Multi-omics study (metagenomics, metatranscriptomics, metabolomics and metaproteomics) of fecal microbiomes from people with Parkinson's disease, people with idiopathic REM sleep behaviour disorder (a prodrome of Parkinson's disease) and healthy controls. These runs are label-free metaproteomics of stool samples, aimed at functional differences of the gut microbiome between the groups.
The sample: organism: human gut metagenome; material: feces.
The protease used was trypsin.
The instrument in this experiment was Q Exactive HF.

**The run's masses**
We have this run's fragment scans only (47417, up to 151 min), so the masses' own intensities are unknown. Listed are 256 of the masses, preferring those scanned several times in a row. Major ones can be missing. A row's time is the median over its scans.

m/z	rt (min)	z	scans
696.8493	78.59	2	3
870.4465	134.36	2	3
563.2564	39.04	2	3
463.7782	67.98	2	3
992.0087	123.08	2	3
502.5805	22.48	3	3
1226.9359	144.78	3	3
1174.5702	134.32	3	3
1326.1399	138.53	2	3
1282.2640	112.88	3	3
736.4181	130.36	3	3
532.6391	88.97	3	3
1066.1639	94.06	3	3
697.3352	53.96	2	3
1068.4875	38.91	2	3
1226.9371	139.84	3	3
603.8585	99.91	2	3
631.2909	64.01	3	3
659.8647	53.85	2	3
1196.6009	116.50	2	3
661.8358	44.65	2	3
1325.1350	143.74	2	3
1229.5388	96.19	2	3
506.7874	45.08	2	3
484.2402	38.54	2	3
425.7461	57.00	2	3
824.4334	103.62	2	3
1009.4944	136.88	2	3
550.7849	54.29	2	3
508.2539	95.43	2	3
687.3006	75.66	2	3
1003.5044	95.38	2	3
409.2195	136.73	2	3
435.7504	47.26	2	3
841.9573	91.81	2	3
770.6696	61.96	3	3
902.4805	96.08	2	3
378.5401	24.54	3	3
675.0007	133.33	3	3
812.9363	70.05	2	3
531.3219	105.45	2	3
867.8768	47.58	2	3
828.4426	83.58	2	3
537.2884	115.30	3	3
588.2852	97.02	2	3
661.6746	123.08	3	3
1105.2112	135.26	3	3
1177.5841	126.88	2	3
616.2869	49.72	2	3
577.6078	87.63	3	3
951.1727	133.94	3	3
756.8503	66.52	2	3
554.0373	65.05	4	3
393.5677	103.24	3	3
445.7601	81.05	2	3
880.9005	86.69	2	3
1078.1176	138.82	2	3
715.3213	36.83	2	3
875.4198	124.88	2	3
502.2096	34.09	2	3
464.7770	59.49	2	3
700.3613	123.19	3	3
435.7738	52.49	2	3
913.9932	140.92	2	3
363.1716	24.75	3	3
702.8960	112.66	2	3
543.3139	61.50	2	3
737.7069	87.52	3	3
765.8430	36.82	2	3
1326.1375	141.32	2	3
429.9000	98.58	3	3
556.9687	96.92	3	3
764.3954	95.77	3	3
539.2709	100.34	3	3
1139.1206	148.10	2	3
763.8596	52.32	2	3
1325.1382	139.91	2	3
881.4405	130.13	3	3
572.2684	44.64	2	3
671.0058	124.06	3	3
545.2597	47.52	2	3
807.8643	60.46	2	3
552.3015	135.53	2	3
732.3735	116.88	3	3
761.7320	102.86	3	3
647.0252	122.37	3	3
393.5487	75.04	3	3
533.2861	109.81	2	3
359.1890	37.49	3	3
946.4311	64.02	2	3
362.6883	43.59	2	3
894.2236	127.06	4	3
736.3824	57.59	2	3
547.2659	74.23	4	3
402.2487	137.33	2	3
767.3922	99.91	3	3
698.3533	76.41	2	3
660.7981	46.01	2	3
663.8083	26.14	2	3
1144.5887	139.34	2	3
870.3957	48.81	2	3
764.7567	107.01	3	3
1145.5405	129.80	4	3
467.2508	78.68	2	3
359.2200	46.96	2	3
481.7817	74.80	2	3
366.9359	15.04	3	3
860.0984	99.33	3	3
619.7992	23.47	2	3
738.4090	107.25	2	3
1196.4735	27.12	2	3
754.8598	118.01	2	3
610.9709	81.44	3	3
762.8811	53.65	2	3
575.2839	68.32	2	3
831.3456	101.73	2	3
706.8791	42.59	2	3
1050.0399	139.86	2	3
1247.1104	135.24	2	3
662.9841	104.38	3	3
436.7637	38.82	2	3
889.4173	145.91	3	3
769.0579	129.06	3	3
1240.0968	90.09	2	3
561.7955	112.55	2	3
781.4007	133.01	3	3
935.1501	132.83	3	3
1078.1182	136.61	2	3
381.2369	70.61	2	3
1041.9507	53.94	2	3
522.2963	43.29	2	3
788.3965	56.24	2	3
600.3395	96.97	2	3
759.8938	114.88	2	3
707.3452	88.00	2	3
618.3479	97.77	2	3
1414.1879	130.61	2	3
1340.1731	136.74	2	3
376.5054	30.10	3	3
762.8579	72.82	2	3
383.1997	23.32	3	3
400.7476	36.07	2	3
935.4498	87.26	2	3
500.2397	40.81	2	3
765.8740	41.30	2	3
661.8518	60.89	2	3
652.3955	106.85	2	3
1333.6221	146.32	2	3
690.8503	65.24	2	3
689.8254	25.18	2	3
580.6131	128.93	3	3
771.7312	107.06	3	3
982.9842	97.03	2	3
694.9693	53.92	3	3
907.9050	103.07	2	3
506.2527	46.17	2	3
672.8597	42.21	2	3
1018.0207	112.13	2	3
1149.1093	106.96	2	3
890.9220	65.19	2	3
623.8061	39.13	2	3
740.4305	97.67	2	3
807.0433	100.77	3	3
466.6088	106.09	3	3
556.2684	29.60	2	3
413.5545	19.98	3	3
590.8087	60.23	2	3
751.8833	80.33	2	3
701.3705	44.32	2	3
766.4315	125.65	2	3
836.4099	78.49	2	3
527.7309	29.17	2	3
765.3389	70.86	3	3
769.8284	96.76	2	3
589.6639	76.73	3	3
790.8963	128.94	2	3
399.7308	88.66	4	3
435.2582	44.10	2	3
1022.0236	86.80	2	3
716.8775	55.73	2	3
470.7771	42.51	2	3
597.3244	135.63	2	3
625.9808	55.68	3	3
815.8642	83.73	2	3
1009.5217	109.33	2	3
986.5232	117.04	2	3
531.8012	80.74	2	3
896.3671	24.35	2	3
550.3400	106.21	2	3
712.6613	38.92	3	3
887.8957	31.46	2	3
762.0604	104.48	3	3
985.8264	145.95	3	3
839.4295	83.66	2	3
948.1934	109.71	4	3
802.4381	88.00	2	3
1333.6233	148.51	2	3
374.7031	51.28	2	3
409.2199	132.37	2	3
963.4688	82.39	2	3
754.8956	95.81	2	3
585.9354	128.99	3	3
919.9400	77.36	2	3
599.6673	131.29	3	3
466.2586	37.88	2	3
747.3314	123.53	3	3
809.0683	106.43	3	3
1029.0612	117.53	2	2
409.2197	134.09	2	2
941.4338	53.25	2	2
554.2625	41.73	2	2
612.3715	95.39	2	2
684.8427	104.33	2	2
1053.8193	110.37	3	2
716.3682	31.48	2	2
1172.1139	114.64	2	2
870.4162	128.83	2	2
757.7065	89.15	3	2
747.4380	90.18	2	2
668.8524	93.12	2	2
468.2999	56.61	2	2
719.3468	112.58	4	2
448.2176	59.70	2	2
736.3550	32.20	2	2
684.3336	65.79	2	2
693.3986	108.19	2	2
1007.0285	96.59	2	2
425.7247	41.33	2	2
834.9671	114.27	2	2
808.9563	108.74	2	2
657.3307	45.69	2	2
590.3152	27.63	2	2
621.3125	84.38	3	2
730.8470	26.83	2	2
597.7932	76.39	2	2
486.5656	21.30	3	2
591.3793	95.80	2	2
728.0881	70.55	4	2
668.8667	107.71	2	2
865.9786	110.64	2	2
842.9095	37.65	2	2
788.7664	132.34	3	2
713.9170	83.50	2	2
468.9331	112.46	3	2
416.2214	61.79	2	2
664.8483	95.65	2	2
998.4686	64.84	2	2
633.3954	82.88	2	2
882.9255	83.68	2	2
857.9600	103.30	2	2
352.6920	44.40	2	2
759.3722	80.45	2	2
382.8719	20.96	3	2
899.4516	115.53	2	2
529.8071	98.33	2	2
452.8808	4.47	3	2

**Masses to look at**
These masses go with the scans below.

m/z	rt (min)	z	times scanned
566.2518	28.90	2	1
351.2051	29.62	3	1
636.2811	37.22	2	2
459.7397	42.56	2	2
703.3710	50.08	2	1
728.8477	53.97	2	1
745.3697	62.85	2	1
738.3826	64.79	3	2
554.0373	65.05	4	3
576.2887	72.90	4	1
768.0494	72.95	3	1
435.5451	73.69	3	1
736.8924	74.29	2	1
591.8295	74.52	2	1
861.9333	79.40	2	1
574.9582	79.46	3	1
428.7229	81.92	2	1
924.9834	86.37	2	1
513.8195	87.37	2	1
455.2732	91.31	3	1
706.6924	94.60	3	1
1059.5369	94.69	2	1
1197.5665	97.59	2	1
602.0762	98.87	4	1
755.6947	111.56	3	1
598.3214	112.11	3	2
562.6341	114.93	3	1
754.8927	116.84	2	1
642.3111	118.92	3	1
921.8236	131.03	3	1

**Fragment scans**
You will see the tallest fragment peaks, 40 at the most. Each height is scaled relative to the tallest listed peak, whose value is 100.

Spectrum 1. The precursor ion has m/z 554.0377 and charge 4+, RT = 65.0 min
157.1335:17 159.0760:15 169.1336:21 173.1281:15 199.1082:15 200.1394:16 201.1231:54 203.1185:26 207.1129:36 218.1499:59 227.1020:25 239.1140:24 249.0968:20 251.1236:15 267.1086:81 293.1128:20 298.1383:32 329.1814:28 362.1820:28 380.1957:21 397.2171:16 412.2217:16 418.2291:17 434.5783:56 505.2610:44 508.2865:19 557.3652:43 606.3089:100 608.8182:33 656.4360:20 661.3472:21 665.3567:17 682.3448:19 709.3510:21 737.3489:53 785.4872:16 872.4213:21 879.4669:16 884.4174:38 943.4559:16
Annotation: 159.0760 -> int. SA, 199.1082 -> int. PE-28, 200.1394 -> y2-18, 201.1231 -> y2-17, 218.1499 -> y2, 227.1020 -> int. PE, 239.1140 -> a2, 249.0968 -> b2-18, 267.1086 -> b2, 298.1383 -> int. PEA, 329.1814 -> y3-18, 362.1820 -> b3-18, 380.1957 -> b3, 412.2217 -> int. KPGE, 418.2291 -> y4, 505.2610 -> y5, 508.2865 -> b4, 606.3089 -> y6, 608.8182 -> b11^2, 665.3567 -> b12^2, 737.3489 -> y7, 884.4174 -> y8
Assignment: HELKPGEKPEAIFMTSAEAK
Chance of being right: 0.99

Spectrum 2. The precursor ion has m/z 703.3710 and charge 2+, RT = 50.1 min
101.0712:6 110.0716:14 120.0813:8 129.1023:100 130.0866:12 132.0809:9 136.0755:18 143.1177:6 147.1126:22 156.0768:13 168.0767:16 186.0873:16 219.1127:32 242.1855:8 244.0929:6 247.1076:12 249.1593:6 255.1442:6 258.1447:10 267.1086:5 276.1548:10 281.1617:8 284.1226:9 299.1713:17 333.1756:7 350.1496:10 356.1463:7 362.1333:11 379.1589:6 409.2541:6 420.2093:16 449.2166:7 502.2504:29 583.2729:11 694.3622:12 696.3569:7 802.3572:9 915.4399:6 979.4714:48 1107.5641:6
Annotation: 101.0712 -> a1, 129.1023 -> y1-18, 130.0866 -> y1-17, 136.0755 -> immonium Y, 147.1126 -> y1, 168.0767 -> b2-18, 186.0873 -> b2, 242.1855 -> int. LK, 258.1447 -> y2-18, 276.1548 -> y2, 281.1617 -> b3-18, 284.1226 -> int. PAD, 299.1713 -> b3, 333.1756 -> y3, 409.2541 -> b4-18, 420.2093 -> y4, 583.2729 -> y5, 694.3622 -> p-18^2, 696.3569 -> y6, 979.4714 -> y9, 1107.5641 -> y10
Assignment: QGLKPADIYSGEK
Chance of being right: 0.99

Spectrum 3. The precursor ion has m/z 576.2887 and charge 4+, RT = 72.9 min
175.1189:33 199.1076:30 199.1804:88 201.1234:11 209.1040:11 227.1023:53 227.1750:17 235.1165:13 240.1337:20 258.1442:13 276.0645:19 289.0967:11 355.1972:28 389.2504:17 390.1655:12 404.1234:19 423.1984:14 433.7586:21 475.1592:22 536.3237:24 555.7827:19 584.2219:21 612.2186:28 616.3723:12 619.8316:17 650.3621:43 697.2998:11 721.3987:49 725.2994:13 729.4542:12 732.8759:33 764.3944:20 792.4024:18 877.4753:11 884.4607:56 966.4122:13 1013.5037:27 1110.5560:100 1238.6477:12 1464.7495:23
Annotation: 175.1189 -> y1, 199.1076 -> int. PE-28, 199.1804 -> a2, 209.1040 -> int. AH, 227.1023 -> int. PE, 227.1750 -> b2, 235.1165 -> int. HP, 240.1337 -> int. EK-18, 258.1442 -> int. EK, 276.0645 -> int. DC(+57.02), 289.0967 -> int. C(+57.02)Q, 355.1972 -> int. PEK, 389.2504 -> y3, 390.1655 -> int. PEY, 404.1234 -> int. DC(+57.02)Q, 475.1592 -> int. DC(+57.02)QA, 536.3237 -> y4, 555.7827 -> y9^2, 619.8316 -> y10^2, 650.3621 -> y5, 721.3987 -> y6, 732.8759 -> y12^2, 792.4024 -> y13-18^2, 884.4607 -> y7, 1013.5037 -> y8, 1110.5560 -> y9, 1238.6477 -> y10, 1464.7495 -> y12
Assignment: LLDC(+57.02)QAHPEKPEYANFTIR
Chance of being right: 0.99

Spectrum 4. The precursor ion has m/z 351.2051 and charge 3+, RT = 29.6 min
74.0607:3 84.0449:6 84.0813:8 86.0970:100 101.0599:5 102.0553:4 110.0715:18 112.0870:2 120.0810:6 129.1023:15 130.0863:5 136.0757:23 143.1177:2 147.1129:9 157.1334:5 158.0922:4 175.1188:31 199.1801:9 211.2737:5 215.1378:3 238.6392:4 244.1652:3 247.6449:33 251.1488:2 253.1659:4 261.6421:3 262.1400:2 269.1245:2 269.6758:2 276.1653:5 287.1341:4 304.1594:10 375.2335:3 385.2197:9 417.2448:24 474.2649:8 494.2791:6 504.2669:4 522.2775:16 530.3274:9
Annotation: 84.0449 -> immonium E-18, 86.0970 -> immonium L/I, 102.0553 -> immonium E, 110.0715 -> immonium H, 112.0870 -> immonium R-17, 158.0922 -> y1-17, 175.1188 -> y1, 251.1488 -> int. HL, 253.1659 -> b2-17, 261.6421 -> b4^2, 287.1341 -> y2-17, 304.1594 -> y2, 385.2197 -> b3, 417.2448 -> y3, 494.2791 -> a4, 504.2669 -> b4-18, 522.2775 -> b4, 530.3274 -> y4
Assignment: LRDHLIER
Chance of being right: 0.99

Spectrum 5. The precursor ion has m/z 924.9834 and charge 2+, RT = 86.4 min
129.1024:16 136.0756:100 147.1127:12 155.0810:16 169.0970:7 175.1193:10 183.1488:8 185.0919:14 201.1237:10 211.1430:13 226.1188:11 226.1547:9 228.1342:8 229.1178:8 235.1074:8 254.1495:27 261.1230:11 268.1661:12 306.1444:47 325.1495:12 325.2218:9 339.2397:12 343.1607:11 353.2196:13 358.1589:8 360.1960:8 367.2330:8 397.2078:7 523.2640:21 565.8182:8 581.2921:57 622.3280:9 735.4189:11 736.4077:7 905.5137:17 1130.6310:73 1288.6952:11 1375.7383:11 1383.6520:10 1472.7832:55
Annotation: 136.0756 -> immonium Y, 169.0970 -> int. AP, 175.1193 -> y1, 185.0919 -> int. PS, 226.1188 -> int. PQ, 235.1074 -> int. AY, 306.1444 -> b3, 343.1607 -> int. PSGT, 360.1960 -> y3, 523.2640 -> y4, 565.8182 -> y10^2, 622.3280 -> y5, 735.4189 -> y6, 905.5137 -> y8, 1130.6310 -> y10, 1288.6952 -> y12, 1375.7383 -> y13, 1472.7832 -> y14
Assignment: AAYAPSGTPQGLLVYANR
Chance of being right: 0.99

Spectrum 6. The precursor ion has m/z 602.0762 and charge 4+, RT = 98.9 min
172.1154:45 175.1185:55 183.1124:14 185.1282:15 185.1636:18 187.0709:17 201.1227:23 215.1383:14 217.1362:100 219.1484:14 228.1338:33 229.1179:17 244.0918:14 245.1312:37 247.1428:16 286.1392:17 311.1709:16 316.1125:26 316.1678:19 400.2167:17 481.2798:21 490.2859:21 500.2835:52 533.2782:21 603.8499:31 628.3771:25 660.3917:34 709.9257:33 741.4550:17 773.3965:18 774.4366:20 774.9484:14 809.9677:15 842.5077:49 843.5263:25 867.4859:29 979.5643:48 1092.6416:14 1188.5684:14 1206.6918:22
Annotation: 175.1185 -> y1, 185.1282 -> int. LA, 187.0709 -> int. AD, 201.1227 -> int. ID-28, 215.1383 -> int. TI, 217.1362 -> a2, 228.1338 -> int. IN, 229.1179 -> int. ID, 244.0918 -> int. ADG, 245.1312 -> b2, 286.1392 -> int. DGI, 316.1125 -> int. DAE, 316.1678 -> b3, 481.2798 -> y8-18^2, 490.2859 -> y8^2, 500.2835 -> y4, 603.8499 -> y10^2, 628.3771 -> y5, 660.3917 -> y11^2, 709.9257 -> y12^2, 741.4550 -> y6, 809.9677 -> y14^2, 842.5077 -> y7, 867.4859 -> y15^2, 979.5643 -> y8, 1092.6416 -> y9, 1206.6918 -> y10
Assignment: MLAADGIDAEVINIHTIKPIDR
Chance of being right: 0.99

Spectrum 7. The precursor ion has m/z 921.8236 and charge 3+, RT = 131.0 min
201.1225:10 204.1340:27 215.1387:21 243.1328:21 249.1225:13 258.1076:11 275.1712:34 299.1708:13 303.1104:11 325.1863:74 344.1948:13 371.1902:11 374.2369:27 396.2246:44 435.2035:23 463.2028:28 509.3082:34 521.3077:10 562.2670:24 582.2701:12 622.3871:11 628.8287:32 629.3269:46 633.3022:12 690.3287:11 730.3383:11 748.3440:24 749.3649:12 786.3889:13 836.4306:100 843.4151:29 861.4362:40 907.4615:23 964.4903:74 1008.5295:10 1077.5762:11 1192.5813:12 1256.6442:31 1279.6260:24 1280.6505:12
Annotation: 201.1225 -> int. IS, 204.1340 -> y2, 215.1387 -> int. TI, 243.1328 -> int. IE, 249.1225 -> b2, 258.1076 -> int. EQ, 275.1712 -> y3, 299.1708 -> int. LNA, 325.1863 -> int. PLN, 344.1948 -> b3-18, 371.1902 -> int. IEQ, 374.2369 -> y4, 396.2246 -> int. PLNA, 463.2028 -> int. PSMF, 509.3082 -> int. PLNAI, 521.3077 -> y5, 562.2670 -> int. PSMFV, 622.3871 -> int. PLNAII, 633.3022 -> int. PSMFVA, 730.3383 -> b6-18, 748.3440 -> b6, 836.4306 -> y8, 843.4151 -> b7-18, 861.4362 -> b7, 907.4615 -> y9, 964.4903 -> y10, 1077.5762 -> y11, 1192.5813 -> y12, 1256.6442 -> b11, 1279.6260 -> y13
Assignment: FTIEQELPLNAIISDLGAPSMFVAGK isolated at M+2
Chance of being right: 0.99

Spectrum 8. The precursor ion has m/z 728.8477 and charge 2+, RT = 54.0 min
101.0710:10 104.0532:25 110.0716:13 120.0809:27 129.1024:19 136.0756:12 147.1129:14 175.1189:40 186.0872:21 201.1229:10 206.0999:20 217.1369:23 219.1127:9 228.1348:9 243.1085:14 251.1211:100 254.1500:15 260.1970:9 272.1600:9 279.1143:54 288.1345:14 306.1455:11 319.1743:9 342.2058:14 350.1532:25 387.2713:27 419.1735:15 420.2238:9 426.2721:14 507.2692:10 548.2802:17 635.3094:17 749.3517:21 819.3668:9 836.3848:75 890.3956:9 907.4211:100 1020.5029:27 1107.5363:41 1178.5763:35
Annotation: 104.0532 -> immonium M, 120.0809 -> immonium F, 175.1189 -> y1, 201.1229 -> int. SL, 219.1127 -> int. FA, 251.1211 -> a2, 254.1500 -> int. ASL-18, 272.1600 -> int. ASL, 279.1143 -> b2, 288.1345 -> int. FAS-18, 306.1455 -> int. FAS, 319.1743 -> y3, 350.1532 -> b3, 419.1735 -> b4-18, 420.2238 -> y4, 548.2802 -> y6, 635.3094 -> y7, 749.3517 -> y8, 836.3848 -> y9, 890.3956 -> y10-17, 907.4211 -> y10, 1020.5029 -> y11, 1107.5363 -> y12, 1178.5763 -> y13
Assignment: MFASLASNSGATGSR
Chance of being right: 0.99

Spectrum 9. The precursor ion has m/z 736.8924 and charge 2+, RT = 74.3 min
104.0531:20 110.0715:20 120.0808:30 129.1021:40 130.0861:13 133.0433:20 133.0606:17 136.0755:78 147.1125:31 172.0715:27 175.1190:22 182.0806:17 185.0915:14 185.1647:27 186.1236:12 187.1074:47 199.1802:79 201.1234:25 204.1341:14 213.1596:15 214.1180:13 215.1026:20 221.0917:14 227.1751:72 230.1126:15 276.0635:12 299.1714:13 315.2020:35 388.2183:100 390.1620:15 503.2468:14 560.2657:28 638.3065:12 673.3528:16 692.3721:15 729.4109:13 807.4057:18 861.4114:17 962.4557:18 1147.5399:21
Annotation: 104.0531 -> immonium M, 129.1021 -> y1-18, 130.0861 -> y1-17, 147.1125 -> y1, 185.0915 -> int. PS, 185.1647 -> int. LV-28, 186.1236 -> y2-18, 187.1074 -> y2-17, 199.1802 -> a2, 204.1341 -> y2, 213.1596 -> int. LV, 214.1180 -> int. VGG, 227.1751 -> b2, 230.1126 -> int. GAT, 388.2183 -> y4, 503.2468 -> y5, 560.2657 -> y6, 673.3528 -> y7, 861.4114 -> y9, 962.4557 -> y10, 1147.5399 -> y13
Assignment: LLVGGATGMIGDPSGK
Chance of being right: 0.99

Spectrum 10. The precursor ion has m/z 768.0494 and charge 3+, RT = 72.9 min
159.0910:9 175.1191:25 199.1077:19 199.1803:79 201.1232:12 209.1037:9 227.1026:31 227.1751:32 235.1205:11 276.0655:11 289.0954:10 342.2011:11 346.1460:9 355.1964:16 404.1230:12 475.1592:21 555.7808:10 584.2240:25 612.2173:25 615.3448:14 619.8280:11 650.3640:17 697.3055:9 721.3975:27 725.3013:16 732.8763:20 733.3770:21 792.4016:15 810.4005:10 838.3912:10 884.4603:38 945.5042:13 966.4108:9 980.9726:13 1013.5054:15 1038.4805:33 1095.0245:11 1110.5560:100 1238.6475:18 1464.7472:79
The same neutral mass as scan 3, in a different charge state and at about the same time. Shared peaks include that scan's y7, y8, y9, y9^2, y10, y10^2, y12 and y12^2.
Annotation: 175.1191 -> y1, 199.1077 -> int. PE-28, 199.1803 -> a2, 209.1037 -> int. AH, 227.1026 -> int. PE, 227.1751 -> b2, 235.1205 -> int. HP, 276.0655 -> int. DC(+57.02), 289.0954 -> int. C(+57.02)Q, 342.2011 -> b3, 355.1964 -> int. PEK, 404.1230 -> int. DC(+57.02)Q, 475.1592 -> int. DC(+57.02)QA, 555.7808 -> y9^2, 619.8280 -> y10^2, 650.3640 -> y5, 721.3975 -> y6, 732.8763 -> y12^2, 733.3770 -> y12^2+i, 792.4016 -> y13-18^2, 838.3912 -> b7, 884.4603 -> y7, 980.9726 -> y16^2, 1013.5054 -> y8, 1038.4805 -> y17^2, 1095.0245 -> y18^2, 1110.5560 -> y9, 1238.6475 -> y10, 1464.7472 -> y12
Assignment: LLDC(+57.02)QAHPEKPEYANFTIR
Chance of being right: 0.99

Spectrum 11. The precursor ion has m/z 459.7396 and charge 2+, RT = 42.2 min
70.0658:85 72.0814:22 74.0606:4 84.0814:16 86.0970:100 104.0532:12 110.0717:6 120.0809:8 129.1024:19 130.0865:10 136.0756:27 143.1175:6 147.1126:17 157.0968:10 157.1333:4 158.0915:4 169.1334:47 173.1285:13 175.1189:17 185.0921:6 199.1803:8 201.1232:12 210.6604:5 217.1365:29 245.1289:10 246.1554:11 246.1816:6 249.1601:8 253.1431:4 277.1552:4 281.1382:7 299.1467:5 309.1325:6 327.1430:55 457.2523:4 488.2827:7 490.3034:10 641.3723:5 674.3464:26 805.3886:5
Annotation: 86.0970 -> immonium L/I, 104.0532 -> immonium M, 158.0915 -> y1-17, 175.1189 -> y1, 217.1365 -> a2, 245.1289 -> b2, 246.1554 -> y2, 488.2827 -> y4, 674.3464 -> y6, 805.3886 -> y7
Assignment: LMGEIEAR
Chance of being right: 0.99

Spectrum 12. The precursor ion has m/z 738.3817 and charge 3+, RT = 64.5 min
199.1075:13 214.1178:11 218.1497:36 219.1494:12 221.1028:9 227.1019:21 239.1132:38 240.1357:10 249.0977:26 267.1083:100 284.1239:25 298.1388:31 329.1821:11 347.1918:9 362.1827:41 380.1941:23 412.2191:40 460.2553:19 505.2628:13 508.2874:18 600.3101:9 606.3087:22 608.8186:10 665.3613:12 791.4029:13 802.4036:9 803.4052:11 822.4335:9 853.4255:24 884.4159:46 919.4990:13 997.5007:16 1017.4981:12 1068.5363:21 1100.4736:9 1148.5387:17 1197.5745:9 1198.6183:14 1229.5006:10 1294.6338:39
Same neutral mass as scan 1, at another charge. Shared peaks include scan 1's b3, b4, b11^2, b12^2, y2, y5, y6 and y8.
Annotation: 199.1075 -> int. PE-28, 218.1497 -> y2, 227.1019 -> int. PE, 239.1132 -> a2, 249.0977 -> b2-18, 267.1083 -> b2, 284.1239 -> int. PGE, 298.1388 -> int. PEA, 329.1821 -> y3-18, 347.1918 -> y3, 362.1827 -> b3-18, 380.1941 -> b3, 412.2191 -> int. KPGE, 460.2553 -> b8^2, 505.2628 -> y5, 508.2874 -> b4, 600.3101 -> b11-17^2, 606.3087 -> y6, 608.8186 -> b11^2, 665.3613 -> b12^2, 791.4029 -> b7, 853.4255 -> y16^2, 884.4159 -> y8, 919.4990 -> b8, 997.5007 -> y9, 1068.5363 -> y10, 1197.5745 -> y11, 1198.6183 -> b11-18, 1294.6338 -> y12
Assignment: HELKPGEKPEAIFMTSAEAK
Chance of being right: 0.99

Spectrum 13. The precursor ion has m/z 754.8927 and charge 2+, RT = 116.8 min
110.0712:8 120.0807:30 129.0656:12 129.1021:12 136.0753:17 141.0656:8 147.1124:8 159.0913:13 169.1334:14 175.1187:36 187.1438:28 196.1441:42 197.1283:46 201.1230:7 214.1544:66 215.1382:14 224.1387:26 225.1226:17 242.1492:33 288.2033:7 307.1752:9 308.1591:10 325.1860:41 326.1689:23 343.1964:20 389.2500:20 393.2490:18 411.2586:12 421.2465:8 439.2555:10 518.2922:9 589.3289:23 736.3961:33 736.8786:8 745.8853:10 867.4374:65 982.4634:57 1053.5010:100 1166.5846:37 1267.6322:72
Annotation: 120.0807 -> immonium F, 175.1187 -> y1, 187.1438 -> int. LT-28, 197.1283 -> int. LT-18, 214.1544 -> a2, 215.1382 -> int. LT, 224.1387 -> b2-18, 225.1226 -> b2-17, 242.1492 -> b2, 288.2033 -> y2, 325.1860 -> b3-18, 326.1689 -> b3-17, 343.1964 -> b3, 389.2500 -> y3, 439.2555 -> b4-17, 518.2922 -> y4, 589.3289 -> y5, 736.3961 -> y6, 745.8853 -> p-18^2, 867.4374 -> y7, 982.4634 -> y8, 1053.5010 -> y9, 1166.5846 -> y10, 1267.6322 -> y11
Assignment: QLTIADMFAETIR
Chance of being right: 0.99

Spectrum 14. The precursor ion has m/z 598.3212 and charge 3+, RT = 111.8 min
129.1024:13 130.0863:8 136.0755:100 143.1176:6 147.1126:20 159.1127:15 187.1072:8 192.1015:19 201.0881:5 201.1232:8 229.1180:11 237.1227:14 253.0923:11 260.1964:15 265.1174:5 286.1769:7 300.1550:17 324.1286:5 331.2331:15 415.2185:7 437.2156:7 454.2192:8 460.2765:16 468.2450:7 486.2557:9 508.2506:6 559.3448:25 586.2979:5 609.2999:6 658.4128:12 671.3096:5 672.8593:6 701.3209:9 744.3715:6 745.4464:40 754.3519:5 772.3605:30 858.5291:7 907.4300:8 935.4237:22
Annotation: 129.1024 -> y1-18, 130.0863 -> y1-17, 136.0755 -> immonium Y, 147.1126 -> y1, 159.1127 -> int. SV-28, 187.1072 -> int. SV, 201.0881 -> int. EA, 201.1232 -> int. IS, 229.1180 -> int. VE, 237.1227 -> a2, 253.0923 -> int. HD, 260.1964 -> y2, 265.1174 -> b2, 286.1769 -> int. TAL, 300.1550 -> int. VEA, 324.1286 -> int. HDA, 331.2331 -> y3, 415.2185 -> int. SVVE, 437.2156 -> int. ALHD, 460.2765 -> y4, 559.3448 -> y5, 586.2979 -> b5, 658.4128 -> y6, 672.8593 -> y12^2, 701.3209 -> b6, 744.3715 -> a7, 745.4464 -> y7, 754.3519 -> b7-18, 772.3605 -> b7, 858.5291 -> y8, 907.4300 -> a8, 935.4237 -> b8
Assignment: YTALHDAYISVVEALK
Chance of being right: 0.99

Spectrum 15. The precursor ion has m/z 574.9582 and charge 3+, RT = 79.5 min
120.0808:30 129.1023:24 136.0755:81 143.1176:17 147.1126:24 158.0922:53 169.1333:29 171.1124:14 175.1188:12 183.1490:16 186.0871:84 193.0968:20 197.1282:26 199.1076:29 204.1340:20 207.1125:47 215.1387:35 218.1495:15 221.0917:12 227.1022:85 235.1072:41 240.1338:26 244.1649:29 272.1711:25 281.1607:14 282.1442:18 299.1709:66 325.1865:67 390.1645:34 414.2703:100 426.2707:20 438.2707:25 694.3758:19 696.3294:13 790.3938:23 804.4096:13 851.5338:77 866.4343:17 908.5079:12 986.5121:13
Annotation: 129.1023 -> y1-18, 136.0755 -> immonium Y, 147.1126 -> y1, 207.1125 -> a2, 218.1495 -> y2, 235.1072 -> b2, 790.3938 -> y8, 986.5121 -> y10
Assignment: AYIPEYPVGTADDIAK
Chance of being right: 0.90

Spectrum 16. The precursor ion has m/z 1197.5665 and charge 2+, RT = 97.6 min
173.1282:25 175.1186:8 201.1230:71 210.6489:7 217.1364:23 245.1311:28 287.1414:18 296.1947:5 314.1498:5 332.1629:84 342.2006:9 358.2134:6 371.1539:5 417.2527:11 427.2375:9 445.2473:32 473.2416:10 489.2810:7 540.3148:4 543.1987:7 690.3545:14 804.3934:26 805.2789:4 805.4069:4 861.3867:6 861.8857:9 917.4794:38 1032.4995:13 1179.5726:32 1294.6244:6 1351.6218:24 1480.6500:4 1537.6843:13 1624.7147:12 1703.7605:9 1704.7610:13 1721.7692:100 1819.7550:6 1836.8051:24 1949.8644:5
Annotation: 173.1282 -> a2, 175.1186 -> y1, 201.1230 -> b2, 217.1364 -> int. ML-28, 245.1311 -> int. ML, 314.1498 -> b3-18, 332.1629 -> b3, 342.2006 -> int. LID, 358.2134 -> int. MLI, 371.1539 -> int. PSGE, 417.2527 -> a4, 427.2375 -> b4-18, 445.2473 -> b4, 473.2416 -> int. MLID, 489.2810 -> y4, 540.3148 -> b5-18, 690.3545 -> y6, 804.3934 -> y7, 861.3867 -> y16^2, 861.8857 -> y16^2+i, 917.4794 -> y8, 1032.4995 -> y9, 1179.5726 -> y10, 1351.6218 -> y12, 1480.6500 -> y13, 1537.6843 -> y14, 1624.7147 -> y15, 1703.7605 -> y16-18, 1704.7610 -> b16, 1721.7692 -> y16, 1819.7550 -> y17-17, 1836.8051 -> y17, 1949.8644 -> y18
Assignment: TVMLIDPSGEGDFDINSNSNIR
Chance of being right: 0.99

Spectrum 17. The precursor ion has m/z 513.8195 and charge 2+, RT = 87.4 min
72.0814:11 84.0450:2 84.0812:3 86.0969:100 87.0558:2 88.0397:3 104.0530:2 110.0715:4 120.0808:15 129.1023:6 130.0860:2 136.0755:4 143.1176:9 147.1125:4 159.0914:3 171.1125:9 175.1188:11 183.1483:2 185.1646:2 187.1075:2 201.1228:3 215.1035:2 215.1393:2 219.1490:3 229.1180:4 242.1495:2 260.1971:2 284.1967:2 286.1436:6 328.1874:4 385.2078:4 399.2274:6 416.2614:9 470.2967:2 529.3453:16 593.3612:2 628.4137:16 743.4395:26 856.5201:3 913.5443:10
Annotation: 72.0814 -> immonium V, 84.0450 -> immonium Q-17, 86.0969 -> immonium L/I, 88.0397 -> immonium D, 143.1176 -> a2, 171.1125 -> b2, 175.1188 -> y1, 187.1075 -> int. DV-28, 201.1228 -> int. ID-28, 215.1035 -> int. DV, 229.1180 -> int. ID, 242.1495 -> int. LQ, 284.1967 -> b3, 328.1874 -> int. IDV, 385.2078 -> int. GIDV, 399.2274 -> b4, 416.2614 -> y3, 529.3453 -> y4, 593.3612 -> b6-18, 628.4137 -> y5, 743.4395 -> y6, 856.5201 -> y7, 913.5443 -> y8
Assignment: LGIDVILQR
Chance of being right: 0.99

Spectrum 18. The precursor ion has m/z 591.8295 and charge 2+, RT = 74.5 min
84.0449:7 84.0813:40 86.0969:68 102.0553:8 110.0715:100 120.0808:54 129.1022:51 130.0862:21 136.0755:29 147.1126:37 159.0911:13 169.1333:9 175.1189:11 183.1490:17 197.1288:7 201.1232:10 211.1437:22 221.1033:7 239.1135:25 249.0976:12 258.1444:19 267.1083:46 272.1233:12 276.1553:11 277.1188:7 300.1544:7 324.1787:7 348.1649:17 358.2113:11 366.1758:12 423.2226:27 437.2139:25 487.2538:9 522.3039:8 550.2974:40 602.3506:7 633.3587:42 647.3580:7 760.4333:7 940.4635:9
Annotation: 84.0449 -> immonium E-18, 84.0813 -> immonium K-17, 86.0969 -> immonium L/I, 102.0553 -> immonium E, 110.0715 -> immonium H, 120.0808 -> immonium F, 129.1022 -> y1-18, 130.0862 -> y1-17, 147.1126 -> y1, 183.1490 -> int. IP-28, 211.1437 -> int. IP, 239.1135 -> a2, 249.0976 -> b2-18, 258.1444 -> y2-18, 267.1083 -> b2, 276.1553 -> y2, 277.1188 -> int. FE, 300.1544 -> int. EVA, 324.1787 -> b6^2, 348.1649 -> b3-18, 358.2113 -> int. PIF, 366.1758 -> b3, 423.2226 -> y3, 437.2139 -> b4, 487.2538 -> int. PIFE, 522.3039 -> a5, 550.2974 -> b5, 633.3587 -> y5, 760.4333 -> b7
Assignment: HEVAIPIFEK
Chance of being right: 0.99

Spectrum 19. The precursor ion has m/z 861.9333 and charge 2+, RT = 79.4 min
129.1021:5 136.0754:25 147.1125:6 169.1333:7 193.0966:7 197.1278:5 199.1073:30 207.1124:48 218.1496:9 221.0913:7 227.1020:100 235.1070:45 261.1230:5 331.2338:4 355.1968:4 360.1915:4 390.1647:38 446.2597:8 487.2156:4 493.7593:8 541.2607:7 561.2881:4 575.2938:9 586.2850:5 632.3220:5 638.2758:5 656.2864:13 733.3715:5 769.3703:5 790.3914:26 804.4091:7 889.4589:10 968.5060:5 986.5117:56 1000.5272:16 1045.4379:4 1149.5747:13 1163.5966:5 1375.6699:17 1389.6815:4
Same neutral mass as scan 15, at another charge and at about the same time. The peaks in common include scan 15's b2, y1, y2, y8 and y10.
Annotation: 129.1021 -> y1-18, 136.0754 -> immonium Y, 147.1125 -> y1, 169.1333 -> int. PV-28, 197.1278 -> int. PV, 199.1073 -> int. PE-28, 207.1124 -> a2, 218.1496 -> y2, 227.1020 -> int. PE, 235.1070 -> b2, 261.1230 -> int. YP, 331.2338 -> y3, 355.1968 -> int. PVGT, 360.1915 -> int. YPV, 390.1647 -> int. PEY, 446.2597 -> y4, 487.2156 -> int. PEYP, 493.7593 -> y10^2, 541.2607 -> int. PVGTAD, 561.2881 -> y5, 575.2938 -> y11^2, 586.2850 -> int. PEYPV, 632.3220 -> y6, 733.3715 -> y7, 790.3914 -> y8, 889.4589 -> y9, 968.5060 -> y10-18, 986.5117 -> y10, 1149.5747 -> y11, 1375.6699 -> y13
Assignment: AYIPEYPVGTADDIAK
Chance of being right: 0.99

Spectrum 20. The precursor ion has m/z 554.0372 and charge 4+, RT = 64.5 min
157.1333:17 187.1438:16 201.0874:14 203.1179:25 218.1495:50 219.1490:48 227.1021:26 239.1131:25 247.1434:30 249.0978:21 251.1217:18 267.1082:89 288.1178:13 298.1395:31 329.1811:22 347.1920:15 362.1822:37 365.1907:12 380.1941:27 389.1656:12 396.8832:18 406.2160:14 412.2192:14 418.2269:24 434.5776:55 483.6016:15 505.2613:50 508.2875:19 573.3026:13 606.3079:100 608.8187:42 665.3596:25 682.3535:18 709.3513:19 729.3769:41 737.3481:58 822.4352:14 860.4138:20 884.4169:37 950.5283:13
The same precursor as scan 1. Shared peaks include that scan's b11^2, b12^2, y2, y4, y5, y6, y7 and y8.
Annotation: 201.0874 -> int. EA, 218.1495 -> y2, 227.1021 -> int. PE, 239.1131 -> a2, 249.0978 -> b2-18, 267.1082 -> b2, 288.1178 -> int. SAE, 298.1395 -> int. PEA, 329.1811 -> y3-18, 347.1920 -> y3, 362.1822 -> b3-18, 380.1941 -> b3, 389.1656 -> int. TSAE, 406.2160 -> b11^3, 412.2192 -> int. KPGE, 418.2269 -> y4, 505.2613 -> y5, 508.2875 -> b4, 573.3026 -> b10^2, 606.3079 -> y6, 608.8187 -> b11^2, 665.3596 -> b12^2, 737.3481 -> y7, 884.4169 -> y8
Assignment: HELKPGEKPEAIFMTSAEAK
Chance of being right: 0.99

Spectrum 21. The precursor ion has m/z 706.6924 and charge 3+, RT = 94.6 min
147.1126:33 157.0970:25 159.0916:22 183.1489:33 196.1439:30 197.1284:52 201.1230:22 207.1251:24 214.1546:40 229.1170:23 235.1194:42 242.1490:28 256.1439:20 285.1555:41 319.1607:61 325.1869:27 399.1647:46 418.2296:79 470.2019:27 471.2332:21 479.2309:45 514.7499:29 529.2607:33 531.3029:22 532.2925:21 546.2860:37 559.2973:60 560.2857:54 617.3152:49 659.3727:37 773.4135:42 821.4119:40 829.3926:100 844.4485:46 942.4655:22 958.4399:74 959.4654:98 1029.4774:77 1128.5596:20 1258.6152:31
Annotation: 147.1126 -> y1, 157.0970 -> int. VG, 159.0916 -> immonium W, 201.1230 -> int. LD-28, 207.1251 -> int. PH-28, 214.1546 -> a2, 229.1170 -> int. LD, 235.1194 -> int. PH, 242.1490 -> b2, 285.1555 -> int. QVG, 319.1607 -> y3, 325.1869 -> b3-18, 399.1647 -> int. PWD, 418.2296 -> y4, 470.2019 -> int. PWDA, 471.2332 -> y9-18^2, 479.2309 -> b8-18^2, 514.7499 -> b9-18^2, 529.2607 -> y5-17, 546.2860 -> y5, 559.2973 -> b5-18, 560.2857 -> b5-17, 659.3727 -> y6, 773.4135 -> y7, 844.4485 -> y8, 958.4399 -> b8-17, 959.4654 -> y9, 1029.4774 -> b9-17, 1258.6152 -> y12
Assignment: QLTPHPWDALDANLQVGDK
Chance of being right: 0.99

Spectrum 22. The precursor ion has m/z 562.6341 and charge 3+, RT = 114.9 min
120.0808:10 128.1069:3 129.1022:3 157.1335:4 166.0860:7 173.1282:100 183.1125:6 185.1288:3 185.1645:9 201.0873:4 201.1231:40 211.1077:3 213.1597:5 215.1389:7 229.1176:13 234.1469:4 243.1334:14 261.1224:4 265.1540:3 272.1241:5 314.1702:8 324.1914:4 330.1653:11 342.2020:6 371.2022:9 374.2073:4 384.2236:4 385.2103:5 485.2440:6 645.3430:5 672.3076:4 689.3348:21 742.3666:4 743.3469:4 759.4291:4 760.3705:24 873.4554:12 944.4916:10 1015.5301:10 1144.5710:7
Annotation: 120.0808 -> immonium F, 129.1022 -> y1-18, 157.1335 -> int. AL-28, 173.1282 -> a2, 183.1125 -> b2-18, 185.1288 -> int. AL, 185.1645 -> int. VI-28, 201.0873 -> int. EA, 201.1231 -> b2, 211.1077 -> int. EV-18, 213.1597 -> int. VI, 215.1389 -> int. LE-28, 229.1176 -> int. EV, 234.1469 -> y2, 243.1334 -> int. LE, 272.1241 -> int. EAA, 314.1702 -> int. IEA, 324.1914 -> int. LEV-18, 330.1653 -> b3, 342.2020 -> int. LEV, 371.2022 -> y3, 385.2103 -> int. IEAA, 485.2440 -> y4, 672.3076 -> y6-17, 689.3348 -> y6, 742.3666 -> y7-18, 743.3469 -> y7-17, 760.3705 -> y7, 873.4554 -> y8, 944.4916 -> y9, 1015.5301 -> y10, 1144.5710 -> y11
Assignment: SLEVIEAALAGFNHSK
Chance of being right: 0.99

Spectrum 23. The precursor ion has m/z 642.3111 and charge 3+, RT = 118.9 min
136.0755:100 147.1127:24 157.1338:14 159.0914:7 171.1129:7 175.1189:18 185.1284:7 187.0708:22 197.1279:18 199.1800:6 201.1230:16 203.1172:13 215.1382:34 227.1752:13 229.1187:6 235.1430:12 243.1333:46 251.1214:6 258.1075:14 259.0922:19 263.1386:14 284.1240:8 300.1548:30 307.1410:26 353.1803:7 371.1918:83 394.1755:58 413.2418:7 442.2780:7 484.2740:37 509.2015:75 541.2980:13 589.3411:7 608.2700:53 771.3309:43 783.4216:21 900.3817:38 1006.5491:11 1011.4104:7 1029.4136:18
Annotation: 136.0755 -> immonium Y, 147.1127 -> y1, 171.1129 -> int. IG, 187.0708 -> int. GE, 199.1800 -> int. II-28, 215.1382 -> a2, 227.1752 -> int. II, 235.1430 -> int. YV-28, 243.1333 -> b2, 258.1075 -> int. EQ, 259.0922 -> int. EE, 263.1386 -> int. YV, 300.1548 -> int. IGE, 307.1410 -> y2, 353.1803 -> b3-18, 371.1918 -> b3, 394.1755 -> y3, 413.2418 -> int. IIGE, 484.2740 -> b4, 509.2015 -> y4, 608.2700 -> y5, 771.3309 -> y6, 783.4216 -> b7, 900.3817 -> y7, 1011.4104 -> y8-18, 1029.4136 -> y8
Assignment: IEQIIGEIEEYVDSC(+57.02)K
Chance of being right: 0.99

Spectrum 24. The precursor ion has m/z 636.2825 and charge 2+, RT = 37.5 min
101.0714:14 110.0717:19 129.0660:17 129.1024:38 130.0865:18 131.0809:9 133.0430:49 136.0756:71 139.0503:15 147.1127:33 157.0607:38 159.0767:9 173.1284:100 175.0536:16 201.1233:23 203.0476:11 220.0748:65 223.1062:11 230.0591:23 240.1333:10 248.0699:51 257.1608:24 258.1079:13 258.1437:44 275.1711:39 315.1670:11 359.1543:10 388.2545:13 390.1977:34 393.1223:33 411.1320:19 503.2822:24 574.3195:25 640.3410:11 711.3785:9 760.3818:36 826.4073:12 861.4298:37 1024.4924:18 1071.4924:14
Annotation: 101.0714 -> immonium Q, 129.1024 -> y1-18, 130.0865 -> y1-17, 131.0809 -> int. TG-28, 133.0430 -> a1, 136.0756 -> immonium Y, 147.1127 -> y1, 159.0767 -> int. TG, 220.0748 -> a2, 230.0591 -> b2-18, 248.0699 -> b2, 257.1608 -> y2-18, 258.1079 -> int. GEA, 258.1437 -> y2-17, 275.1711 -> y2, 359.1543 -> int. TGEA, 390.1977 -> y3, 393.1223 -> b3-18, 411.1320 -> b3, 503.2822 -> y4, 574.3195 -> y5, 760.3818 -> y7, 861.4298 -> y8, 1024.4924 -> y9
Assignment: C(+57.02)SYTGEALDQK
Chance of being right: 0.99

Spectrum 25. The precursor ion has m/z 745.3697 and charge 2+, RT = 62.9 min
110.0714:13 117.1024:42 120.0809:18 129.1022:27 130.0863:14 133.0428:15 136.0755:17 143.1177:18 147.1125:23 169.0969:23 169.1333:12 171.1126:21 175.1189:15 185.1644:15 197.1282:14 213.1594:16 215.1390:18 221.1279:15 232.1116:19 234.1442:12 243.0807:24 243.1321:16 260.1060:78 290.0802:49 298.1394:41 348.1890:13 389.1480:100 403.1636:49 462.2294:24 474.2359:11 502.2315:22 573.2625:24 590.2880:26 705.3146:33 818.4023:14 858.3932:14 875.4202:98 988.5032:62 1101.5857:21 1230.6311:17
Annotation: 129.1022 -> y1-18, 130.0863 -> y1-17, 133.0428 -> immonium C(cam), 143.1177 -> int. LG-28, 147.1125 -> y1, 171.1126 -> int. LG, 215.1390 -> int. EI-28, 232.1116 -> a2, 234.1442 -> y2, 243.1321 -> int. EI, 260.1060 -> b2, 290.0802 -> int. C(+57.02)E, 348.1890 -> y3, 389.1480 -> b3, 403.1636 -> int. C(+57.02)EI, 462.2294 -> y4, 474.2359 -> a4, 502.2315 -> b4, 573.2625 -> y5-17, 590.2880 -> y5, 705.3146 -> y6, 818.4023 -> y7, 858.3932 -> y8-17, 875.4202 -> y8, 988.5032 -> y9, 1101.5857 -> y10, 1230.6311 -> y11
Assignment: VC(+57.02)EILGLDQNNSK
Chance of being right: 0.99

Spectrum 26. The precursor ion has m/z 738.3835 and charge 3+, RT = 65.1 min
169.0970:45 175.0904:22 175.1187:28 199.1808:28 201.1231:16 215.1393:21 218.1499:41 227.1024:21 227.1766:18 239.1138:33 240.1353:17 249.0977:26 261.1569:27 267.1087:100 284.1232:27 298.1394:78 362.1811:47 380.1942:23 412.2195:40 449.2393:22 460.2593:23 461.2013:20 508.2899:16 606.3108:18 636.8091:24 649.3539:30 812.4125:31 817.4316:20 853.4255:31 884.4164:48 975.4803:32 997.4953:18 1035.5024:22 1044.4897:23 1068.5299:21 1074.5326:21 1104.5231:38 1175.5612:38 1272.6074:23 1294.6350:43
Same precursor as scan 12. Recurring here: scan 12's b8^2, y2, y6, y8, y9, y10, y12 and y16^2.
Annotation: 201.1231 -> y2-17, 218.1499 -> y2, 227.1024 -> int. PE, 239.1138 -> a2, 249.0977 -> b2-18, 267.1087 -> b2, 284.1232 -> int. PGE, 298.1394 -> int. PEA, 362.1811 -> b3-18, 380.1942 -> b3, 412.2195 -> int. KPGE, 460.2593 -> b8^2, 508.2899 -> b4, 606.3108 -> y6, 853.4255 -> y16^2, 884.4164 -> y8, 997.4953 -> y9, 1068.5299 -> y10, 1294.6350 -> y12
Assignment: HELKPGEKPEAIFMTSAEAK
Chance of being right: 0.90

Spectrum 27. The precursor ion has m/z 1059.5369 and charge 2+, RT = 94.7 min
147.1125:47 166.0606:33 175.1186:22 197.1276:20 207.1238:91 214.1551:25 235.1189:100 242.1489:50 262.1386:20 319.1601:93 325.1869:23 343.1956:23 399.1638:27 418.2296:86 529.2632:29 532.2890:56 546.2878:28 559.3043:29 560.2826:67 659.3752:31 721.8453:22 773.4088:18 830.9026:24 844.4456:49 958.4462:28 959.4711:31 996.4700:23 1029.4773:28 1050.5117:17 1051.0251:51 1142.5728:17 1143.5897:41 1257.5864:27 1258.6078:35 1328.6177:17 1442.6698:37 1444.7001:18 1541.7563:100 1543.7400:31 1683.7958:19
The same neutral mass as scan 21, at another charge and at about the same time. Shared peaks include that scan's y3, y4, y5, y6, y7, y8, y9 and y12.
Annotation: 147.1125 -> y1, 207.1238 -> int. PH-28, 214.1551 -> a2, 235.1189 -> int. PH, 242.1489 -> b2, 262.1386 -> y2, 319.1601 -> y3, 325.1869 -> b3-18, 343.1956 -> b3, 399.1638 -> int. PWD, 418.2296 -> y4, 529.2632 -> y5-17, 546.2878 -> y5, 559.3043 -> b5-18, 560.2826 -> b5-17, 659.3752 -> y6, 721.8453 -> b13-17^2, 773.4088 -> y7, 830.9026 -> y15-18^2, 844.4456 -> y8, 958.4462 -> b8-17, 959.4711 -> y9, 1029.4773 -> b9-17, 1050.5117 -> p-18^2, 1051.0251 -> p-17^2, 1142.5728 -> b10-17, 1143.5897 -> y11, 1257.5864 -> b11-17, 1258.6078 -> y12, 1328.6177 -> b12-17, 1442.6698 -> b13-17, 1444.7001 -> y13, 1541.7563 -> y14, 1683.7958 -> b15-17
Assignment: QLTPHPWDALDANLQVGDK
Chance of being right: 0.99

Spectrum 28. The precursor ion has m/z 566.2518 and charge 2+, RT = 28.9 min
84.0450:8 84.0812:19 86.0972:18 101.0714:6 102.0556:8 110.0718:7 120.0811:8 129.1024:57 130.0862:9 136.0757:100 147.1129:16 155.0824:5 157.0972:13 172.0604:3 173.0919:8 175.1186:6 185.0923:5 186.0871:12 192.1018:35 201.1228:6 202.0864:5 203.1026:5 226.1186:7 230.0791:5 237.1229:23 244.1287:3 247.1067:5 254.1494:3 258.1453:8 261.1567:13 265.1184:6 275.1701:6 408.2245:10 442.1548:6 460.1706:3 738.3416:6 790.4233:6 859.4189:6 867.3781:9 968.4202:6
Annotation: 84.0450 -> immonium E-18, 84.0812 -> immonium K-17, 102.0556 -> immonium E, 120.0811 -> immonium F, 129.1024 -> y1-18, 130.0862 -> y1-17, 136.0757 -> immonium Y, 147.1129 -> y1, 230.0791 -> int. DN, 237.1229 -> a2, 244.1287 -> y2-17, 247.1067 -> b2-18, 261.1567 -> y2, 265.1184 -> b2, 408.2245 -> y3, 460.1706 -> int. TEDN, 738.3416 -> y6, 867.3781 -> y7
Assignment: YTEDNTFNK
Chance of being right: 0.99

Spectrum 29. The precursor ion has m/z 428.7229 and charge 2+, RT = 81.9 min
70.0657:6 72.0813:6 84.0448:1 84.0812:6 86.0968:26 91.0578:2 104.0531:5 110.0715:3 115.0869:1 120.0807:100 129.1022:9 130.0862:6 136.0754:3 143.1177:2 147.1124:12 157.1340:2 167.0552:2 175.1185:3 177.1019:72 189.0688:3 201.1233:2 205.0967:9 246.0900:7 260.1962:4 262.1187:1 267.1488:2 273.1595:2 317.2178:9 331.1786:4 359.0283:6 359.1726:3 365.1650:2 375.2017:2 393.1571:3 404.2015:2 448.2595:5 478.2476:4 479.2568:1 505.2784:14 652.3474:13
Annotation: 84.0812 -> immonium K-17, 86.0968 -> immonium L/I, 104.0531 -> immonium M, 120.0807 -> immonium F, 129.1022 -> y1-18, 130.0862 -> y1-17, 147.1124 -> y1, 177.1019 -> a2, 189.0688 -> int. GM, 205.0967 -> b2, 246.0900 -> int. GMG, 260.1962 -> y2, 317.2178 -> y3, 359.1726 -> int. GMGL, 393.1571 -> int. FGMG, 448.2595 -> y4, 505.2784 -> y5, 652.3474 -> y6
Assignment: GFFGMGLK
Chance of being right: 0.99

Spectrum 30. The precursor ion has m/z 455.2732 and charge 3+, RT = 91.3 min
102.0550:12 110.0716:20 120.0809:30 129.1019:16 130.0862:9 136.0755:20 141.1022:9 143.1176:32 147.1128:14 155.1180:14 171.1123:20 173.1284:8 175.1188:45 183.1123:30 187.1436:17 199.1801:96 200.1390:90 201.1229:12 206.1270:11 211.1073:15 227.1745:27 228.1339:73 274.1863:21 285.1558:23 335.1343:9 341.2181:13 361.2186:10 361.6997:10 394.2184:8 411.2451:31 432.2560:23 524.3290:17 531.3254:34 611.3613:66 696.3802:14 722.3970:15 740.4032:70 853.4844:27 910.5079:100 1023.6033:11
Annotation: 102.0550 -> immonium E, 110.0716 -> immonium H, 143.1176 -> int. LG-28, 171.1123 -> int. LG, 173.1284 -> int. SL-28, 175.1188 -> y1, 183.1123 -> int. SL-18, 199.1801 -> a2, 200.1390 -> int. LN-28, 201.1229 -> int. SL, 206.1270 -> y3^2, 227.1745 -> b2, 228.1339 -> int. LN, 274.1863 -> y2, 285.1558 -> int. NLG, 341.2181 -> b3, 361.6997 -> y6-18^2, 394.2184 -> y3-17, 411.2451 -> y3, 524.3290 -> y4, 611.3613 -> y5, 722.3970 -> y6-18, 740.4032 -> y6, 853.4844 -> y7, 910.5079 -> y8
Assignment: ILNLGLESLHVR
Chance of being right: 0.99

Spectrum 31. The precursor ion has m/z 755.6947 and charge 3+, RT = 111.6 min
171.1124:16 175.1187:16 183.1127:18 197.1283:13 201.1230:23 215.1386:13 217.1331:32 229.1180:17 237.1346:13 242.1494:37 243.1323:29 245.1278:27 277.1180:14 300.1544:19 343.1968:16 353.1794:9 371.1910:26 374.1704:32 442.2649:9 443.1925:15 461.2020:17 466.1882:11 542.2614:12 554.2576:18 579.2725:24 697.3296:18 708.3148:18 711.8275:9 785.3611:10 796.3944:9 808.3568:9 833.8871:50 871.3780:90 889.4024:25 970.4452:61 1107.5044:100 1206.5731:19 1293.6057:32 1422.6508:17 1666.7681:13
Annotation: 171.1124 -> int. GL, 175.1187 -> y1, 201.1230 -> int. EV-28, 215.1386 -> int. LE-28, 217.1331 -> int. PF-28, 229.1180 -> int. EV, 237.1346 -> int. VH, 242.1494 -> b3, 243.1323 -> int. LE, 245.1278 -> int. PF, 277.1180 -> int. FE, 300.1544 -> int. GLE, 343.1968 -> a4, 353.1794 -> b4-18, 371.1910 -> b4, 374.1704 -> int. EPF, 461.2020 -> int. PFES, 466.1882 -> y3, 554.2576 -> y8^2, 579.2725 -> y4, 697.3296 -> int. PFESVH, 708.3148 -> y5, 711.8275 -> y11^2, 785.3611 -> y12^2, 833.8871 -> y13^2, 871.3780 -> y6, 889.4024 -> y14-18^2, 970.4452 -> y7, 1107.5044 -> y8, 1206.5731 -> y9, 1293.6057 -> y10, 1422.6508 -> y11, 1666.7681 -> y13
Assignment: AGLEVEPFESVHVYELMC(+57.02)R
Chance of being right: 0.99

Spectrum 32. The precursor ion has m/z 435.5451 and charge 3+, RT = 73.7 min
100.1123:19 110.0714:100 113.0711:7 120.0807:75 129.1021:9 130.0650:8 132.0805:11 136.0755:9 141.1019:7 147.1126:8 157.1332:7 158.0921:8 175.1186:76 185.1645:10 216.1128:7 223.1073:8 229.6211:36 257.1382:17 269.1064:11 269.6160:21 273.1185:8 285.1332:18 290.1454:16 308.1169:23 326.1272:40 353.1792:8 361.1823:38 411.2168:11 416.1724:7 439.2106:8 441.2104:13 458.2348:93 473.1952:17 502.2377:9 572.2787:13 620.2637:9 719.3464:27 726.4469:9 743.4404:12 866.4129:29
Annotation: 110.0714 -> immonium H, 120.0807 -> immonium F, 158.0921 -> y1-17, 175.1186 -> y1, 229.6211 -> y4^2, 257.1382 -> int. HF-28, 269.1064 -> int. MH, 273.1185 -> y2-17, 285.1332 -> int. HF, 290.1454 -> y2, 326.1272 -> int. GMH, 361.1823 -> y3, 411.2168 -> a4, 416.1724 -> int. MHF, 439.2106 -> b4, 441.2104 -> y4-17, 458.2348 -> y4, 473.1952 -> int. GMHF, 502.2377 -> y8^2, 572.2787 -> y5, 719.3464 -> y6, 866.4129 -> y7
Assignment: IGMHFFNPADR
Chance of being right: 0.99

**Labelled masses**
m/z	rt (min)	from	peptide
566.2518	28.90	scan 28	YTEDNTFNK
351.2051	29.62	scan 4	LRDHLIER
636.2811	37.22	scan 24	C(+57.02)SYTGEALDQK
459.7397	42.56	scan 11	LMGEIEAR
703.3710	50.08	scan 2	QGLKPADIYSGEK
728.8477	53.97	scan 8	MFASLASNSGATGSR
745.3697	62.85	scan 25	VC(+57.02)EILGLDQNNSK
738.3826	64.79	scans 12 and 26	HELKPGEKPEAIFMTSAEAK
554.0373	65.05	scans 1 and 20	HELKPGEKPEAIFMTSAEAK
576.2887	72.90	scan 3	LLDC(+57.02)QAHPEKPEYANFTIR
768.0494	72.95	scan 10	LLDC(+57.02)QAHPEKPEYANFTIR
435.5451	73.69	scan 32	IGMHFFNPADR
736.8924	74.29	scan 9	LLVGGATGMIGDPSGK
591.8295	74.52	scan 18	HEVAIPIFEK
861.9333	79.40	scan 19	AYIPEYPVGTADDIAK
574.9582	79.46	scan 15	AYIPEYPVGTADDIAK
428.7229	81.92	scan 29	GFFGMGLK
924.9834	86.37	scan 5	AAYAPSGTPQGLLVYANR
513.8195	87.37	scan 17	LGIDVILQR
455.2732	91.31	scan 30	ILNLGLESLHVR
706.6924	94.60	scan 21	QLTPHPWDALDANLQVGDK
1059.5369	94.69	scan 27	QLTPHPWDALDANLQVGDK
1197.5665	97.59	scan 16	TVMLIDPSGEGDFDINSNSNIR
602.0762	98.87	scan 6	MLAADGIDAEVINIHTIKPIDR
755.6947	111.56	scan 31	AGLEVEPFESVHVYELMC(+57.02)R
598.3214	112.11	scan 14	YTALHDAYISVVEALK
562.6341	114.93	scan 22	SLEVIEAALAGFNHSK
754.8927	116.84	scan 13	QLTIADMFAETIR
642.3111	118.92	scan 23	IEQIIGEIEEYVDSC(+57.02)K
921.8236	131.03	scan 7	FTIEQELPLNAIISDLGAPSMFVAGK isolated at M+2